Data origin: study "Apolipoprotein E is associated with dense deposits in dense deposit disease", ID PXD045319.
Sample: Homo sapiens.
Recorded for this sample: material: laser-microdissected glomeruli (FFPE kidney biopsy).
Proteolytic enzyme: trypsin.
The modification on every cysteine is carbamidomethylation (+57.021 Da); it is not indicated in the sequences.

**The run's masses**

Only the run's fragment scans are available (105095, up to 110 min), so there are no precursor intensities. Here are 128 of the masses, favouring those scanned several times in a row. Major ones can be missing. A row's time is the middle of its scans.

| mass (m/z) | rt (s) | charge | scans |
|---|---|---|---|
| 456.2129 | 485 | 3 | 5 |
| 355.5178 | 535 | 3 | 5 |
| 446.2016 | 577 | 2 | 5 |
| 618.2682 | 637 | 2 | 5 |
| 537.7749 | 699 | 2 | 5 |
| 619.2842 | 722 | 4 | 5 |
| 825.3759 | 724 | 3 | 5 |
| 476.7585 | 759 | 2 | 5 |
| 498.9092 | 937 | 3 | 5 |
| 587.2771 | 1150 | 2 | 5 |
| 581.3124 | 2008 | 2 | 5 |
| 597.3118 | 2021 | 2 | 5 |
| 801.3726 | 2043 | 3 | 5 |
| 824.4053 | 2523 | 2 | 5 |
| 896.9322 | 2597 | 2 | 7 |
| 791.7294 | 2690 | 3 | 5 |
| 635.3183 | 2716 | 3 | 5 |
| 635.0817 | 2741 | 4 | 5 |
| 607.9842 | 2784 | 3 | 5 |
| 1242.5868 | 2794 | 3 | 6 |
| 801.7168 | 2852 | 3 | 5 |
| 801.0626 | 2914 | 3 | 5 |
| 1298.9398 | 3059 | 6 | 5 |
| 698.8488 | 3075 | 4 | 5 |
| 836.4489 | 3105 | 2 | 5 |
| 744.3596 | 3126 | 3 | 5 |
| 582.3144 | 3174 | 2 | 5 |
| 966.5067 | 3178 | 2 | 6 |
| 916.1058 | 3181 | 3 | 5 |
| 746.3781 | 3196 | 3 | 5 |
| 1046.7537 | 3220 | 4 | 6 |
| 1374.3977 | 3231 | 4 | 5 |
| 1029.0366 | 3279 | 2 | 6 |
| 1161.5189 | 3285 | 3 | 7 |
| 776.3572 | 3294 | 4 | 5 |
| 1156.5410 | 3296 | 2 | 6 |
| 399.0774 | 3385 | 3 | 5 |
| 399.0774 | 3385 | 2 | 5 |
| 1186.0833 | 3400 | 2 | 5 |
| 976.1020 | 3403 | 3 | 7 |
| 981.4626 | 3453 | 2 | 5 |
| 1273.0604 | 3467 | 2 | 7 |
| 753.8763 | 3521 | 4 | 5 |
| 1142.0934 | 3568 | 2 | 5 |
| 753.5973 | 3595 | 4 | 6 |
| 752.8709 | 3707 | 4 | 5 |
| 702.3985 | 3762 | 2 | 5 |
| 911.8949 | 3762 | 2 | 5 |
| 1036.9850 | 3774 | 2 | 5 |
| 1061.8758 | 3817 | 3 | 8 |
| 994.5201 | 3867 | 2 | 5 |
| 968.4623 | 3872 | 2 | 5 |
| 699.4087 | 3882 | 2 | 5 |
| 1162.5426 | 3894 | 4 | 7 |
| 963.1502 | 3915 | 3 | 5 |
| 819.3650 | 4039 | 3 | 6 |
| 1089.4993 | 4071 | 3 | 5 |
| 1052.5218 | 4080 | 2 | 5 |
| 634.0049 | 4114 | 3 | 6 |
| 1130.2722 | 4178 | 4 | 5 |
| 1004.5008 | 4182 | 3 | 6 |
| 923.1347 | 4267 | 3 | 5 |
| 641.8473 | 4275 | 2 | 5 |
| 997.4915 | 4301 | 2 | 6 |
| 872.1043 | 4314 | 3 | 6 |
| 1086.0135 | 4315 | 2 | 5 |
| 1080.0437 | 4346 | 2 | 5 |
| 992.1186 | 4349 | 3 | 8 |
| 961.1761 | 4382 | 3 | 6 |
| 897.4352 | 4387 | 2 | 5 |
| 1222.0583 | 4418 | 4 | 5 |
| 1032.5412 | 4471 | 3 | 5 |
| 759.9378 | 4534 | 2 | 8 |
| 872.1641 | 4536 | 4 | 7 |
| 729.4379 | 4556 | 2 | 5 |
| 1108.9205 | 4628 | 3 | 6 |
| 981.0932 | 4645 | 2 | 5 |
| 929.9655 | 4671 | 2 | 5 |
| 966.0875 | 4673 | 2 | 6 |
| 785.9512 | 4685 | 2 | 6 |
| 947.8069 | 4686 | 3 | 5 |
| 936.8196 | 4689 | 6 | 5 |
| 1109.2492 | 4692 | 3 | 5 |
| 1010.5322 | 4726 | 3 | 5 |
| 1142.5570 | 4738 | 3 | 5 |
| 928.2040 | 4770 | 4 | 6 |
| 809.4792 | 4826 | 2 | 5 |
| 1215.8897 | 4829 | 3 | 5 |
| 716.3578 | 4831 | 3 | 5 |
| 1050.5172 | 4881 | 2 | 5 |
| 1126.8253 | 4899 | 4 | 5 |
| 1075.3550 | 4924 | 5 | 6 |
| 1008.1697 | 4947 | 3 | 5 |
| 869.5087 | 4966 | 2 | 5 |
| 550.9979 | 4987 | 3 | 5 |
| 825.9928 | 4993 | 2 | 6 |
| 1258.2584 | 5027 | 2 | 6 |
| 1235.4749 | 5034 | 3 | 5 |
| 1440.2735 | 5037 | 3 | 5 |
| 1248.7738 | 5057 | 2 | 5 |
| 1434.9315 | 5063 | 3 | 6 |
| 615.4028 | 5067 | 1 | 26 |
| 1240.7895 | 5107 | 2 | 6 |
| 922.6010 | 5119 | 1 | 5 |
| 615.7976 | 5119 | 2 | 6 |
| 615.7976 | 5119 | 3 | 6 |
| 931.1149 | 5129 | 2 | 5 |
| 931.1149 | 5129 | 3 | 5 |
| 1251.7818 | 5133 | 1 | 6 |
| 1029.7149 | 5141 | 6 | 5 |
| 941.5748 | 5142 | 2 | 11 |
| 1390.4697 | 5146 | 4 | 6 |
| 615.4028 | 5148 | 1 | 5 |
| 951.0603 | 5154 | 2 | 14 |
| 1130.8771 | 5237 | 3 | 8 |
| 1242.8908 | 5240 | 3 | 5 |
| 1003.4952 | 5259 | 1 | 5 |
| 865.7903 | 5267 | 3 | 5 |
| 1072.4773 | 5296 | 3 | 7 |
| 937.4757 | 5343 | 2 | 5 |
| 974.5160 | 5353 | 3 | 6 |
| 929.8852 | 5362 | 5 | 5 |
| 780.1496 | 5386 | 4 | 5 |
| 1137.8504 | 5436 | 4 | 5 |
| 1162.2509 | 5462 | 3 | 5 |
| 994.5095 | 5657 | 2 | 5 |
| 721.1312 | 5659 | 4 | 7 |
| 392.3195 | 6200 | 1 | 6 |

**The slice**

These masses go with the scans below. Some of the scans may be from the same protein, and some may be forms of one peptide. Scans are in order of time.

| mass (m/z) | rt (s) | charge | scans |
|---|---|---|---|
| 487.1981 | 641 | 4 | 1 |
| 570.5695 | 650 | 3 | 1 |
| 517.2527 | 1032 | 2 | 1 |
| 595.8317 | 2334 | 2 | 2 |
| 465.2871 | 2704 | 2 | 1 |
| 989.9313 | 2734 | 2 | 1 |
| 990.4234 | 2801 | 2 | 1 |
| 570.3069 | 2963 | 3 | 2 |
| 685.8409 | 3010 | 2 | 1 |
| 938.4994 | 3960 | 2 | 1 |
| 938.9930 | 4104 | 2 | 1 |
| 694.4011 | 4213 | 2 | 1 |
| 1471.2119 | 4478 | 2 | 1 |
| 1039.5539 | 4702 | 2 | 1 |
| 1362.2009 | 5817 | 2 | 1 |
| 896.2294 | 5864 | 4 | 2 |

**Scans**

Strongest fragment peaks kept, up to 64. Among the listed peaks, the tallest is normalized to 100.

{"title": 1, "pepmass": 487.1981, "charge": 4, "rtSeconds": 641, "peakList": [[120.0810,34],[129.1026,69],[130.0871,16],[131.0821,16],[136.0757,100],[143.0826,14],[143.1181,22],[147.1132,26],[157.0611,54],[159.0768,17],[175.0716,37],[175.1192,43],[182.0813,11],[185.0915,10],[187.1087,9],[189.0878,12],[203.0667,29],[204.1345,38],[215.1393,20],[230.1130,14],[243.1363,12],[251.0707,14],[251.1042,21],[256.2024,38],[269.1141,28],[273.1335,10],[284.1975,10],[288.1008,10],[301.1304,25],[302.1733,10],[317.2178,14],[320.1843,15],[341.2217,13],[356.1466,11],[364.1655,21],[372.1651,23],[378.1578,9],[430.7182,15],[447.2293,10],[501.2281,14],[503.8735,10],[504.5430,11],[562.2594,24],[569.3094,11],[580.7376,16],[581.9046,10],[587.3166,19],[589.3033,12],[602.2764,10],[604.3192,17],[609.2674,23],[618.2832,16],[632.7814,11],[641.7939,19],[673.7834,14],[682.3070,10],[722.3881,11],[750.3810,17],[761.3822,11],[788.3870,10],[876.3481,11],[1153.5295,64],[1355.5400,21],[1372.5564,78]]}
Leading candidate: SDAYHPDHFNCTHCGK, almost certain, 99%
Source protein: LIM and senescent cell antigen-like-containing domain protein 2 (LIMS2, Q7Z4I7)
Assignments: 120.0810 (imm(F)); 129.1026 (y1-H2O); 130.0871 (y1-NH3); 136.0757 (imm(Y)); 147.1132 (y1); 175.0716 (a2); 187.1087 (y2-NH3); 203.0667 (b2); 204.1345 (y2); 364.1655 (y3); 372.1651 (AYH internal); 501.2281 (y4); 503.8735 (y12+++); 580.7376 (y9++); 581.9046 (y14+++); 602.2764 (y5); 876.3481 (y7); 1355.5400 (y11-NH3); 1372.5564 (y11)

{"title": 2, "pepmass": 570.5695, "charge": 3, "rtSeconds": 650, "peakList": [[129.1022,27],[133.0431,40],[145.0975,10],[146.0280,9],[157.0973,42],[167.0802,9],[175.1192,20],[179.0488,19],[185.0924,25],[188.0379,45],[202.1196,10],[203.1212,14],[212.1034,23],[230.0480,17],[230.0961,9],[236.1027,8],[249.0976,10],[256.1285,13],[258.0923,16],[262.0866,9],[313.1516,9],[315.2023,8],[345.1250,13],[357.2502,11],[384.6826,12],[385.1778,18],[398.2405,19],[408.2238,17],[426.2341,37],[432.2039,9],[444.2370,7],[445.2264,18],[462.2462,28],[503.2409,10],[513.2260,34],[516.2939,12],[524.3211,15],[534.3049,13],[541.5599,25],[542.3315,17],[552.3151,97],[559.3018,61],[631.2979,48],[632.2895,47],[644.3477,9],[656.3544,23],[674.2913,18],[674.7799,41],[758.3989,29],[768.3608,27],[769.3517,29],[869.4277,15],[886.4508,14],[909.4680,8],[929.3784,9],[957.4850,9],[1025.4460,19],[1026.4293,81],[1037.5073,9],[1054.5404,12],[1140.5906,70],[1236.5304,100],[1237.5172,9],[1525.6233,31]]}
Leading candidate: SPCQPN(deam)PCHGAAPCR, about even, 55%; else SPCQ(deam)PNPCHGAAPCR, less likely, 35%
Source protein: Agrin (AGRN, O00468)
Assignments (first sequence): 133.0431 (imm(C(cam))); 157.0973 (a2); 167.0802 (b2-H2O); 175.1192 (y1); 185.0924 (b2); 345.1250 (b3); 384.6826 (y7++); 432.2039 (y3); 503.2409 (y4); 513.2260 (y9++); 541.5599 (y14+++); 631.2979 (y6); 674.7799 (y12-NH3++); 768.3608 (y7); 1025.4460 (y9); 1237.5172 (y11); 1525.6233 (y13)

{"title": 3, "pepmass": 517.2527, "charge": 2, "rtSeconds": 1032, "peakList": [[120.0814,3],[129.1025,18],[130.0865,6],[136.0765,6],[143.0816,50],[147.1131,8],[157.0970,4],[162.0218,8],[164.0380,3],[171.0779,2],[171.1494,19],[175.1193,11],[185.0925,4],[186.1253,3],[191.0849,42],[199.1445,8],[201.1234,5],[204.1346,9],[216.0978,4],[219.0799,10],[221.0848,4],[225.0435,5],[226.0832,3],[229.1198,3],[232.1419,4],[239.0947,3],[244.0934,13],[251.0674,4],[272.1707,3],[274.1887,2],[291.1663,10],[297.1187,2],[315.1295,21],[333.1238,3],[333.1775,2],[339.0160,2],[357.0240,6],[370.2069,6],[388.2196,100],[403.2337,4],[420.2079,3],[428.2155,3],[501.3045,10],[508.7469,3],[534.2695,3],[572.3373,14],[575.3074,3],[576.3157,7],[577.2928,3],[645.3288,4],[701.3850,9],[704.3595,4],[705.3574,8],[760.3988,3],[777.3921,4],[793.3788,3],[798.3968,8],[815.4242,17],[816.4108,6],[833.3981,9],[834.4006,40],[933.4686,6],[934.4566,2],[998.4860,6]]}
Leading candidate: SMNEAIPSGK, almost certain, 99%
Source protein: Kin of IRRE-like protein 1 (KIRREL1, Q96J84)
Assignments: 129.1025 (y1-H2O); 130.0865 (y1-NH3); 147.1131 (y1); 157.0970 (PS-CO internal); 185.0925 (PS internal); 186.1253 (y2-H2O); 191.0849 (a2); 204.1346 (y2); 216.0978 (NE-CO internal); 219.0799 (b2); 226.0832 (NE-H2O internal); 244.0934 (NE internal); 291.1663 (y3); 297.1187 (NEA-H2O internal); 315.1295 (NEA internal); 333.1238 (b3); 370.2069 (y4-H2O); 388.2196 (y4); 428.2155 (NEAI internal); 501.3045 (y5); 572.3373 (y6); 701.3850 (y7); 798.3968 (y8-NH3); 815.4242 (y8)

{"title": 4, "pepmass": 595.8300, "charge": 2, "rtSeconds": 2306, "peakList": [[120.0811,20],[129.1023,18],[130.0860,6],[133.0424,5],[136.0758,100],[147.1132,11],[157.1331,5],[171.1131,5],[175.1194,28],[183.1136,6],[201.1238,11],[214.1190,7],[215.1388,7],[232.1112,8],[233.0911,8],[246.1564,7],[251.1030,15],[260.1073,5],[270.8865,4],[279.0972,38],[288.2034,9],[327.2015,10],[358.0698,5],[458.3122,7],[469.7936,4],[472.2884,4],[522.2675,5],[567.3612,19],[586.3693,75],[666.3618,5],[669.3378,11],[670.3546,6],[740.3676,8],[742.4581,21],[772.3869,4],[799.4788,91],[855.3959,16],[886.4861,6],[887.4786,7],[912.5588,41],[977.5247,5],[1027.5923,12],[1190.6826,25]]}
Leading candidate: YDLGK(fo)GAAVIR, highly likely, 90%
Source protein: Agrin (AGRN, O00468)
Assignments: 136.0758 (imm(Y)); 171.1131 (LG internal); 175.1194 (y1); 214.1190 (GK(fo) internal); 251.1030 (a2); 279.0972 (b2); 288.2034 (y2); 327.2015 (LGK(fo) internal); 458.3122 (y4); 586.3693 (y6); 742.4581 (y7); 799.4788 (y8); 912.5588 (y9); 1027.5923 (y10)

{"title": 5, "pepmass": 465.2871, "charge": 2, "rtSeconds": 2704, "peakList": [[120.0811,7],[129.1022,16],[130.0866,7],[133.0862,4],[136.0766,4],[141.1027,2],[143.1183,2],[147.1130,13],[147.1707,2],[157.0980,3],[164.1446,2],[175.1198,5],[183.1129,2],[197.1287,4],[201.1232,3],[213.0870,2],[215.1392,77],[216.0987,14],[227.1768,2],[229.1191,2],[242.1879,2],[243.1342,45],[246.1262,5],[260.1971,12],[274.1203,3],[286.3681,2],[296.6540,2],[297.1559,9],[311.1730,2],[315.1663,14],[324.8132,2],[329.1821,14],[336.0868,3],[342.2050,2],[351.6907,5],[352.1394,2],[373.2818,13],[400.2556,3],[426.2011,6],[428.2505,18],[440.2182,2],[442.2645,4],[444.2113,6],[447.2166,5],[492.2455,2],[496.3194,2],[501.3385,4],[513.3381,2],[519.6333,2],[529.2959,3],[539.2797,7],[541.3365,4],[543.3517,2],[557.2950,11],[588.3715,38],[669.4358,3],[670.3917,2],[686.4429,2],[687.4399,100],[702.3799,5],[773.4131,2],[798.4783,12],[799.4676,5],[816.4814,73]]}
Leading candidate: IEVSQLLK, highly likely, 95%
Source protein: Leukocyte surface antigen CD47 (CD47, Q08722) (or a close relative)
Assignments: 129.1022 (y1-H2O); 130.0866 (y1-NH3); 147.1130 (y1); 201.1232 (EV-CO internal); 215.1392 (a2); 216.0987 (SQ internal); 227.1768 (LL internal); 229.1191 (EV internal); 242.1879 (y2-H2O); 243.1342 (b2); 260.1971 (y2); 297.1559 (VSQ-H2O internal); 311.1730 (SQL-H2O internal); 315.1663 (VSQ internal); 329.1821 (SQL internal); 342.2050 (b3); 373.2818 (y3); 428.2505 (VSQL internal); 442.2645 (SQLL internal); 444.2113 (EVSQ internal); 501.3385 (y4); 529.2959 (a5); 539.2797 (b5-H2O); 557.2950 (b5); 588.3715 (y5); 669.4358 (y6-H2O); 687.4399 (y6); 798.4783 (y7-H2O); 816.4814 (y7)

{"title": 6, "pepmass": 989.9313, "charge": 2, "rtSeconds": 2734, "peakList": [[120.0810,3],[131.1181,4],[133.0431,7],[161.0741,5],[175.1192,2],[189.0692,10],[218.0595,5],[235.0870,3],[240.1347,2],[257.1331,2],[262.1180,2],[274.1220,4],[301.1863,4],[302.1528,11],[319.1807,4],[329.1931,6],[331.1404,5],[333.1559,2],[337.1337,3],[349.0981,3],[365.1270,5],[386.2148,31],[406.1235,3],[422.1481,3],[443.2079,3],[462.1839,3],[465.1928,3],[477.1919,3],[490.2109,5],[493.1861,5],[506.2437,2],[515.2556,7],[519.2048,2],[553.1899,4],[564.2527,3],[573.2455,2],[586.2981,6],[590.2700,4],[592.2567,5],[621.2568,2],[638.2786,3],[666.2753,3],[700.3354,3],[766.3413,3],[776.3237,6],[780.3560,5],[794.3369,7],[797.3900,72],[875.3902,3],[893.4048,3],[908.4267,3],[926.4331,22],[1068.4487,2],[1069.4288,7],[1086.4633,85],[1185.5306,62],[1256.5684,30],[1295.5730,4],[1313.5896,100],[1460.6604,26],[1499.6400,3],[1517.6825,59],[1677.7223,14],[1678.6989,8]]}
Leading candidate: GMLCGFGAVCEPNAEGPGR, almost certain, 99%
Source protein: Agrin (AGRN, O00468)
Assignments: 120.0810 (imm(F)); 133.0431 (imm(C(cam))); 161.0741 (a2); 175.1192 (y1); 189.0692 (b2); 218.0595 (CG internal); 262.1180 (GFG internal); 274.1220 (LC internal); 302.1528 (b3); 329.1931 (y3); 333.1559 (GFGA internal); 365.1270 (CGF internal); 386.2148 (y4); 422.1481 (CGFG internal); 462.1839 (b4); 515.2556 (y5); 519.2048 (b5); 586.2981 (y6); 638.2786 (a6); 666.2753 (b6); 700.3354 (y7); 766.3413 (a8); 776.3237 (b8-H2O); 780.3560 (y8-NH3); 794.3369 (b8); 797.3900 (y8); 875.3902 (b9-H2O); 893.4048 (b9); 908.4267 (y9-H2O); 926.4331 (y9); 1068.4487 (y10-H2O); 1069.4288 (y10-NH3); 1086.4633 (y10); 1185.5306 (y11); 1256.5684 (y12); 1295.5730 (y13-H2O); 1313.5896 (y13); 1460.6604 (y14); 1517.6825 (y15); 1677.7223 (y16)

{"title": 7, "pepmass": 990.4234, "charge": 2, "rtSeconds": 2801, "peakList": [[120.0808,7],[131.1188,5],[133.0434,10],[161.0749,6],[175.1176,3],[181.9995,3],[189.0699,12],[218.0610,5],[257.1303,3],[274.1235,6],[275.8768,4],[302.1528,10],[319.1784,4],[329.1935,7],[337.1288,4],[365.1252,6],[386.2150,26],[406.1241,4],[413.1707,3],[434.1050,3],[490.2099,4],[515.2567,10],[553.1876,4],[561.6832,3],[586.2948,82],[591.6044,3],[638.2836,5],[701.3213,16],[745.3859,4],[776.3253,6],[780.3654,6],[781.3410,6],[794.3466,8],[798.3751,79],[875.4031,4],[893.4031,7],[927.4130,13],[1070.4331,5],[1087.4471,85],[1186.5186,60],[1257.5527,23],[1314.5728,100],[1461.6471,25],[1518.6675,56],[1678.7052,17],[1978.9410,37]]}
Against scan 6, the neutral mass is about 0.98 Da heavier. Recurring here: that scan's b2, b3, b9, y1, y3, y4, y5 and y6. Shifted by that mass: scan 6's y7 to 701.3213, y8 to 798.3751, y9 to 927.4130, y10 to 1087.4471, y11 to 1186.5186.
Leading candidate: GMLCGFGAVCEPN(deam)AEGPGR, almost certain, 99%
Source protein: Agrin (AGRN, O00468)
Assignments: 120.0808 (imm(F)); 133.0434 (imm(C(cam))); 161.0749 (a2); 175.1176 (y1); 189.0699 (b2); 218.0610 (CG internal); 274.1235 (LC internal); 302.1528 (b3); 329.1935 (y3); 365.1252 (CGF internal); 386.2150 (y4); 515.2567 (y5); 586.2948 (y6); 701.3213 (y7); 776.3253 (b8-H2O); 780.3654 (y8-H2O); 781.3410 (y8-NH3); 798.3751 (y8); 893.4031 (b9); 927.4130 (y9); 1070.4331 (y10-NH3); 1087.4471 (y10); 1186.5186 (y11); 1257.5527 (y12); 1314.5728 (y13); 1461.6471 (y14); 1518.6675 (y15); 1678.7052 (y16)

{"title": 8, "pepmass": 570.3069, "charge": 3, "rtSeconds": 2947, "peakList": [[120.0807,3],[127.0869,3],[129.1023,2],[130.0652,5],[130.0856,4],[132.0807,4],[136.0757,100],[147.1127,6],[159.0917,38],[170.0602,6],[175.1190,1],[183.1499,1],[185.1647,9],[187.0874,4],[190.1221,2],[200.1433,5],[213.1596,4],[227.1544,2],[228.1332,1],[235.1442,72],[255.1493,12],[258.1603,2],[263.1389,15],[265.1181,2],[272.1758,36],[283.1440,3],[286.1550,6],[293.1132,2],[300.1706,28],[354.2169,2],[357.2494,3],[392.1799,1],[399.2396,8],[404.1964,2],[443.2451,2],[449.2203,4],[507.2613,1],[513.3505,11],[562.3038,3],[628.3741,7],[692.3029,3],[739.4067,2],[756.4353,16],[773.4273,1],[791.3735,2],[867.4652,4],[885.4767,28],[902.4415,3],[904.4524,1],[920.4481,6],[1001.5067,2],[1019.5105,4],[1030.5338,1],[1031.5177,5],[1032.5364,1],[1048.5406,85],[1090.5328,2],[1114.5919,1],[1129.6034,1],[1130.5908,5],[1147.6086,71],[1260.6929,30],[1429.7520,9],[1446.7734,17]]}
Leading candidate: YVWLVYEQDRPLK, almost certain, 99%
Source protein: Phosphatidylethanolamine-binding protein 1 (PEBP1, P30086)
Assignments: 129.1023 (y1-H2O); 130.0856 (y1-NH3); 136.0757 (imm(Y)); 147.1127 (y1); 159.0917 (imm(W)); 185.1647 (LV-CO internal); 213.1596 (LV internal); 235.1442 (a2); 258.1603 (VW-CO internal); 263.1389 (b2); 265.1181 (YE-CO internal); 272.1758 (WL-CO internal); 286.1550 (VW internal); 293.1132 (YE internal); 300.1706 (WL internal); 357.2494 (y3); 392.1799 (VYE internal); 399.2396 (VWL internal); 443.2451 (y7++); 449.2203 (b3); 513.3505 (y4); 562.3038 (b4); 628.3741 (y5); 739.4067 (y6-NH3); 756.4353 (y6); 773.4273 (y12++); 867.4652 (y7-H2O); 885.4767 (y7); 1030.5338 (y8-H2O); 1031.5177 (y8-NH3); 1048.5406 (y8); 1129.6034 (y9-H2O); 1130.5908 (y9-NH3); 1147.6086 (y9); 1260.6929 (y10); 1429.7520 (y11-NH3); 1446.7734 (y11)

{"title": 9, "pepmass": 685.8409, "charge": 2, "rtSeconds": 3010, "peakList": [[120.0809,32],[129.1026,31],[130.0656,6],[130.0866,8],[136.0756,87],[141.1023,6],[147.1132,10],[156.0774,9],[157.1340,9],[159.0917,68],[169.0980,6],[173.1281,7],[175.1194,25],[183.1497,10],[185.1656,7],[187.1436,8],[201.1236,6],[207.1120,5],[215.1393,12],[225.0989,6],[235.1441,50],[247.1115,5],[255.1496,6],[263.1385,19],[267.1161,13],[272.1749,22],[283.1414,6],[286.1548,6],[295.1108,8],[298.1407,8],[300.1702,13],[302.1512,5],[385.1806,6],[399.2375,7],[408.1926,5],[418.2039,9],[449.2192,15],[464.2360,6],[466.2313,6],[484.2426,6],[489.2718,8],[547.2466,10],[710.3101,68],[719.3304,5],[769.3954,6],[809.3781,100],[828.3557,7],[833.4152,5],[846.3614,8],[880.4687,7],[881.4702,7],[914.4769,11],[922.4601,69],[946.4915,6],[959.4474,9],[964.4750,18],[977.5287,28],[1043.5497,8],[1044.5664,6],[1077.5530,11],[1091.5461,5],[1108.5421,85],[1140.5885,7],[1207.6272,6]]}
Against scan 8, this peptide measures about 338.23 Da lighter. The peaks in common include that scan's b2 and b3. Shifted by that mass: that scan's y4 to 175.1194 (y1 here), y6 to 418.2039 (y3 here), y7 to 547.2466 (y4 here), y8 to 710.3101 (y5 here), y9 to 809.3781 (y6 here).
Leading candidate: YVWLVYEQDR, almost certain, 99%
Source protein: Phosphatidylethanolamine-binding protein 1 (PEBP1, P30086)
Assignments: 136.0756 (imm(Y)); 159.0917 (imm(W)); 175.1194 (y1); 235.1441 (a2); 263.1385 (b2); 272.1749 (WL-CO internal); 286.1548 (VW internal); 300.1702 (WL internal); 399.2375 (VWL internal); 418.2039 (y3); 449.2192 (b3); 547.2466 (y4); 710.3101 (y5); 809.3781 (y6); 922.4601 (y7); 1108.5421 (y8)

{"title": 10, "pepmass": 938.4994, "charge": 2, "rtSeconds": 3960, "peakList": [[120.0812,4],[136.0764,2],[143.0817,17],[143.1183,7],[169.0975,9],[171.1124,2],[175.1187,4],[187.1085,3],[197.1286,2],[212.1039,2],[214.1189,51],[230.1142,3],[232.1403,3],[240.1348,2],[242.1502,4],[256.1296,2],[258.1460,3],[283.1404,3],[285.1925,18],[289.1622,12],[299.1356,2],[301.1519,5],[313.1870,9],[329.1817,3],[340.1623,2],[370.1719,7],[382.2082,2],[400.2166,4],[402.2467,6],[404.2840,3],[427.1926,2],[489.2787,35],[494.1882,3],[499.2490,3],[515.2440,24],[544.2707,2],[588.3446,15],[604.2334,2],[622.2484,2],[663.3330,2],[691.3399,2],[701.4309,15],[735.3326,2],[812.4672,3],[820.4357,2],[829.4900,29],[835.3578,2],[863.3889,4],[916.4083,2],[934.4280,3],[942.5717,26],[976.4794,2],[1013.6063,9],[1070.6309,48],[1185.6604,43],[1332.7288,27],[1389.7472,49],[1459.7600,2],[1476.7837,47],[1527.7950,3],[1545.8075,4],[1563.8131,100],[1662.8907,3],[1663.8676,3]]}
Leading candidate: AAAVSSGFDGAIQLVSLGGR, almost certain, 99%
Source protein: Agrin (AGRN, O00468)
Assignments: 120.0812 (imm(F)); 143.0817 (b2); 143.1183 (AV-CO internal); 169.0975 (VS-H2O internal); 171.1124 (AV internal); 175.1187 (y1); 187.1085 (VS internal); 214.1189 (b3); 232.1403 (y2); 240.1348 (AVS-H2O internal); 242.1502 (IQ internal); 258.1460 (AVS internal); 285.1925 (a4); 289.1622 (y3); 313.1870 (b4); 329.1817 (AAVS internal); 382.2082 (b5-H2O); 400.2166 (b5); 402.2467 (y4); 489.2787 (y5); 544.2707 (b7); 588.3446 (y6); 691.3399 (b8); 701.4309 (y7); 812.4672 (y8-NH3); 829.4900 (y8); 863.3889 (b10); 916.4083 (b11-H2O); 934.4280 (b11); 942.5717 (y9); 1013.6063 (y10); 1070.6309 (y11); 1185.6604 (y12); 1332.7288 (y13); 1389.7472 (y14); 1459.7600 (y15-NH3); 1476.7837 (y15); 1545.8075 (y16-H2O); 1563.8131 (y16); 1662.8907 (y17)

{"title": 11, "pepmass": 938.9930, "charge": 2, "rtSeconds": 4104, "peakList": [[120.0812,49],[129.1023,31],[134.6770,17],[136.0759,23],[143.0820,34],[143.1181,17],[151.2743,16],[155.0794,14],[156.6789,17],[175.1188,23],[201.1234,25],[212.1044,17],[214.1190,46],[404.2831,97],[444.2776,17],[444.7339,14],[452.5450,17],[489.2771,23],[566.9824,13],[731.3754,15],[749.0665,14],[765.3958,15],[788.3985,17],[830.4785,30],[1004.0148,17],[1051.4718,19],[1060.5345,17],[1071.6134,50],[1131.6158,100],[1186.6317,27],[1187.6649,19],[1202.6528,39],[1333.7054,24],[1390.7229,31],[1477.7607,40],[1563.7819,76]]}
Compared with scan 10, the neutral mass is about 0.99 Da heavier. Shared peaks include scan 10's b2, b3, y1 and y5. Moved by the same mass: scan 10's y8 to 830.4785, y11 to 1071.6134, y12 to 1186.6317, y13 to 1333.7054, y14 to 1390.7229.
Leading candidate: AAAVSSGFDGAIQ(deam)LVSLGGR, highly likely, 95%
Source protein: Agrin (AGRN, O00468)
Assignments: 120.0812 (imm(F)); 143.0820 (b2); 175.1188 (y1); 214.1190 (b3); 489.2771 (y5); 830.4785 (y8); 1071.6134 (y11); 1186.6317 (y12); 1333.7054 (y13); 1390.7229 (y14); 1477.7607 (y15)

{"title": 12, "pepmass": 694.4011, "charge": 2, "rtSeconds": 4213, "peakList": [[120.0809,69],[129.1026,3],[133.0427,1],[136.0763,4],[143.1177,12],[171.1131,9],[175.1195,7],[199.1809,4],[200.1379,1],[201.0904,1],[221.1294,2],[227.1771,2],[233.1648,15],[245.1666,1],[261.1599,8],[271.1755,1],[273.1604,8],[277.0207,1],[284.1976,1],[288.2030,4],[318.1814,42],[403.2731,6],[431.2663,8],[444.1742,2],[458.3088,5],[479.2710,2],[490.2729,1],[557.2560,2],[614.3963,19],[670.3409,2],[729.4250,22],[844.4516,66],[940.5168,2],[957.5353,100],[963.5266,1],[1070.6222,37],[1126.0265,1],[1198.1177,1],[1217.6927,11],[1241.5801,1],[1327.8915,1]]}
Leading candidate: GLFIIDDK(fo)GILR, highly likely, 90%
Source protein: Peroxiredoxin-1 (PRDX1, Q06830) (or a close relative)
Assignments: 120.0809 (imm(F)); 143.1177 (a2); 171.1131 (b2); 175.1195 (y1); 199.1809 (II-CO internal); 227.1771 (II internal); 233.1648 (LF-CO internal); 261.1599 (LF internal); 271.1755 (y2-NH3); 284.1976 (GIL internal); 288.2030 (y2); 318.1814 (b3); 403.2731 (a4); 431.2663 (b4); 444.1742 (DDK(fo)G internal); 458.3088 (y4); 479.2710 (y8++); 614.3963 (y5); 729.4250 (y6); 844.4516 (y7); 940.5168 (y8-NH3); 957.5353 (y8); 1070.6222 (y9); 1217.6927 (y10)

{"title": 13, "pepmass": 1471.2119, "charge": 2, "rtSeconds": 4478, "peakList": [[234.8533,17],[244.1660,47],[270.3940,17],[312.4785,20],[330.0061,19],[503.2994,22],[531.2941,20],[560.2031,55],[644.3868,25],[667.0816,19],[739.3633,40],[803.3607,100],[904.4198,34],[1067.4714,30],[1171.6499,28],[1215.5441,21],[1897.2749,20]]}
Leading candidate: VFQGVLELEGVEGQELFYTPEM(ox)ADPK, highly likely, 90%
Source protein: Agrin (AGRN, O00468)
Assignments: 244.1660 (y2); 503.2994 (a5); 531.2941 (b5); 560.2031 (PEM(ox)AD internal); 644.3868 (b6); 739.3633 (y7-CH4SO); 803.3607 (y7); 904.4198 (y8); 1067.4714 (y9); 1171.6499 (b11)

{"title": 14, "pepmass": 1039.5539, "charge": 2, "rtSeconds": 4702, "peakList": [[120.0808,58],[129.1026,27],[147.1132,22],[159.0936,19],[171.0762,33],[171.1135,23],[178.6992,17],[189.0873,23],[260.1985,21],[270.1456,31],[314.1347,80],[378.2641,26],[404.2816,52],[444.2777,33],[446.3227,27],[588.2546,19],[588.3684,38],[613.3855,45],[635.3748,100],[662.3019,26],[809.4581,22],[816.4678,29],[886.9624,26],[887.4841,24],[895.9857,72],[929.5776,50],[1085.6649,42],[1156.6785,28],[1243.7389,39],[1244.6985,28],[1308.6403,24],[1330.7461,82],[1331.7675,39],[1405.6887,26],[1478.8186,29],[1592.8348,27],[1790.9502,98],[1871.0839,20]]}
Relative to scan 5, this peptide measures about 1148.53 Da heavier. Shared peaks include that scan's y1, y2, y5 and y7.
Leading candidate: STVPTDFSSAK(fo)IEVSQLLK, highly likely, 90%
Source protein: Leukocyte surface antigen CD47 (CD47, Q08722)
Assignments: 120.0808 (imm(F)); 129.1026 (y1-H2O); 147.1132 (y1); 171.0762 (b2-H2O); 189.0873 (b2); 260.1985 (y2); 270.1456 (b3-H2O); 314.1347 (PTD internal); 588.3684 (y5); 816.4678 (y7); 886.9624 (y16-H2O++); 887.4841 (y16-NH3++); 895.9857 (y16++); 929.5776 (y8); 1085.6649 (y9); 1156.6785 (y10); 1243.7389 (y11); 1330.7461 (y12); 1592.8348 (y14); 1790.9502 (y16)

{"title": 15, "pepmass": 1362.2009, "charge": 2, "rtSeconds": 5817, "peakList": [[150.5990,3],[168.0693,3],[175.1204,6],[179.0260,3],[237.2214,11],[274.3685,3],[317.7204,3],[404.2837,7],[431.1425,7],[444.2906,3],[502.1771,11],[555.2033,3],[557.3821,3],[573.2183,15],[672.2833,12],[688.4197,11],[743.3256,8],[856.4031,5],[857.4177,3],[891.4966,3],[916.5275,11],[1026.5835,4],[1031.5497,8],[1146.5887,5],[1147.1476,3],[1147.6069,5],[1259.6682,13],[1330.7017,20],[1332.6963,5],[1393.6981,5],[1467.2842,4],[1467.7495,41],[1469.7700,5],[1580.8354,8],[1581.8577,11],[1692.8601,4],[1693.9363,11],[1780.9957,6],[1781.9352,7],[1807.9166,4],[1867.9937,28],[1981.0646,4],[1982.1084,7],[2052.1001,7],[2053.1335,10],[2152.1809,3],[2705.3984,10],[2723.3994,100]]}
Leading candidate: DDEAAAVALSSLIHALDDLDMVAIVR, almost certain, 99%
Source protein: X-ray repair cross-complementing protein 5 (XRCC5, P13010)
Assignments: 175.1204 (y1); 431.1425 (b4); 502.1771 (b5); 555.2033 (b6-H2O); 557.3821 (y5); 573.2183 (b6); 672.2833 (b7); 688.4197 (y6); 743.3256 (b8); 856.4031 (b9); 916.5275 (y8); 1031.5497 (y9); 1146.5887 (y10); 1147.1476 (y22++); 1259.6682 (y11); 1330.7017 (y12); 1393.6981 (b14); 1467.7495 (y13); 1580.8354 (y14); 1692.8601 (b17); 1693.9363 (y15); 1780.9957 (y16); 1867.9937 (y17); 1981.0646 (y18); 2052.1001 (y19); 2723.3994 (p)

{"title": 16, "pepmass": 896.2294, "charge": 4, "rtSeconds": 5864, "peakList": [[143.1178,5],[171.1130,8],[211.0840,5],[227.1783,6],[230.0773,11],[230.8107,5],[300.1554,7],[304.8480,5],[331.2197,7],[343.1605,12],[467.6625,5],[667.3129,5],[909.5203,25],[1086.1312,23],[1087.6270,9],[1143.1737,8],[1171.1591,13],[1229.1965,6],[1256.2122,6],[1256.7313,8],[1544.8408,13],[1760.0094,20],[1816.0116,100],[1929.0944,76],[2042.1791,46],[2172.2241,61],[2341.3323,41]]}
Leading candidate: NDLADGVNSGQGLGIEIIGTLQLVLCVLATTDRR, highly likely, 90%
Source protein: Aquaporin-1 (AQP1, P29972)
Assignments: 143.1178 (GL-CO internal); 171.1130 (GL internal); 230.0773 (b2); 300.1554 (DLA internal); 331.2197 (y2); 343.1605 (b3); 667.3129 (b7-H2O); 1171.1591 (y21++); 1256.2122 (y23++); 1544.8408 (y13); 1816.0116 (y16); 1929.0944 (y17); 2042.1791 (y18); 2341.3323 (y21)

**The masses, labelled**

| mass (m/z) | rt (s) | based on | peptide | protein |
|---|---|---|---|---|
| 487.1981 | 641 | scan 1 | SDAYHPDHFNCTHCGK | LIMS2 |
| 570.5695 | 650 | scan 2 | SPCQPN(deam)PCHGAAPCR (site uncertain) | AGRN |
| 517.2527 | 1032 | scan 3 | SMNEAIPSGK | KIRREL1 |
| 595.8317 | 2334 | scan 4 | YDLGK(fo)GAAVIR | AGRN |
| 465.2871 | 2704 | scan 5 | IEVSQLLK | CD47 (or a close relative) |
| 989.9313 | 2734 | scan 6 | GMLCGFGAVCEPNAEGPGR | AGRN |
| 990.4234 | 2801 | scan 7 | GMLCGFGAVCEPN(deam)AEGPGR | AGRN |
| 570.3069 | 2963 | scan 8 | YVWLVYEQDRPLK | PEBP1 |
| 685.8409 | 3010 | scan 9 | YVWLVYEQDR | PEBP1 |
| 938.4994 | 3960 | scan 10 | AAAVSSGFDGAIQLVSLGGR | AGRN |
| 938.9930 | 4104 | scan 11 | AAAVSSGFDGAIQ(deam)LVSLGGR | AGRN |
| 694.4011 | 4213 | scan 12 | GLFIIDDK(fo)GILR | PRDX1 (or a close relative) |
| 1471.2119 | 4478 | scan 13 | VFQGVLELEGVEGQELFYTPEM(ox)ADPK | AGRN |
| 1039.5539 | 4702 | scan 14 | STVPTDFSSAK(fo)IEVSQLLK | CD47 |
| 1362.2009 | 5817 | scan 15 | DDEAAAVALSSLIHALDDLDMVAIVR | XRCC5 |
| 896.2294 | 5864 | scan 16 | NDLADGVNSGQGLGIEIIGTLQLVLCVLATTDRR | AQP1 |

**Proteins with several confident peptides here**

- Scans 2, 4, 6, 7, 10, 11 and 13: 5 peptides of Agrin (AGRN, O00468). These scans cover residues 174-192, 1133-1158, 1590-1604, 1704-1714 and 1781-1800 of its 2068 residues.
- Scans 5 and 14: 2 peptides of Leukocyte surface antigen CD47 (CD47, Q08722). These scans cover residues 75-93 of its 323 residues. 1 of the peptides could also come from a close relative.
- Scans 8 and 9: 2 peptides of Phosphatidylethanolamine-binding protein 1 (PEBP1, P30086). These scans cover residues 120-132 of its 187 residues.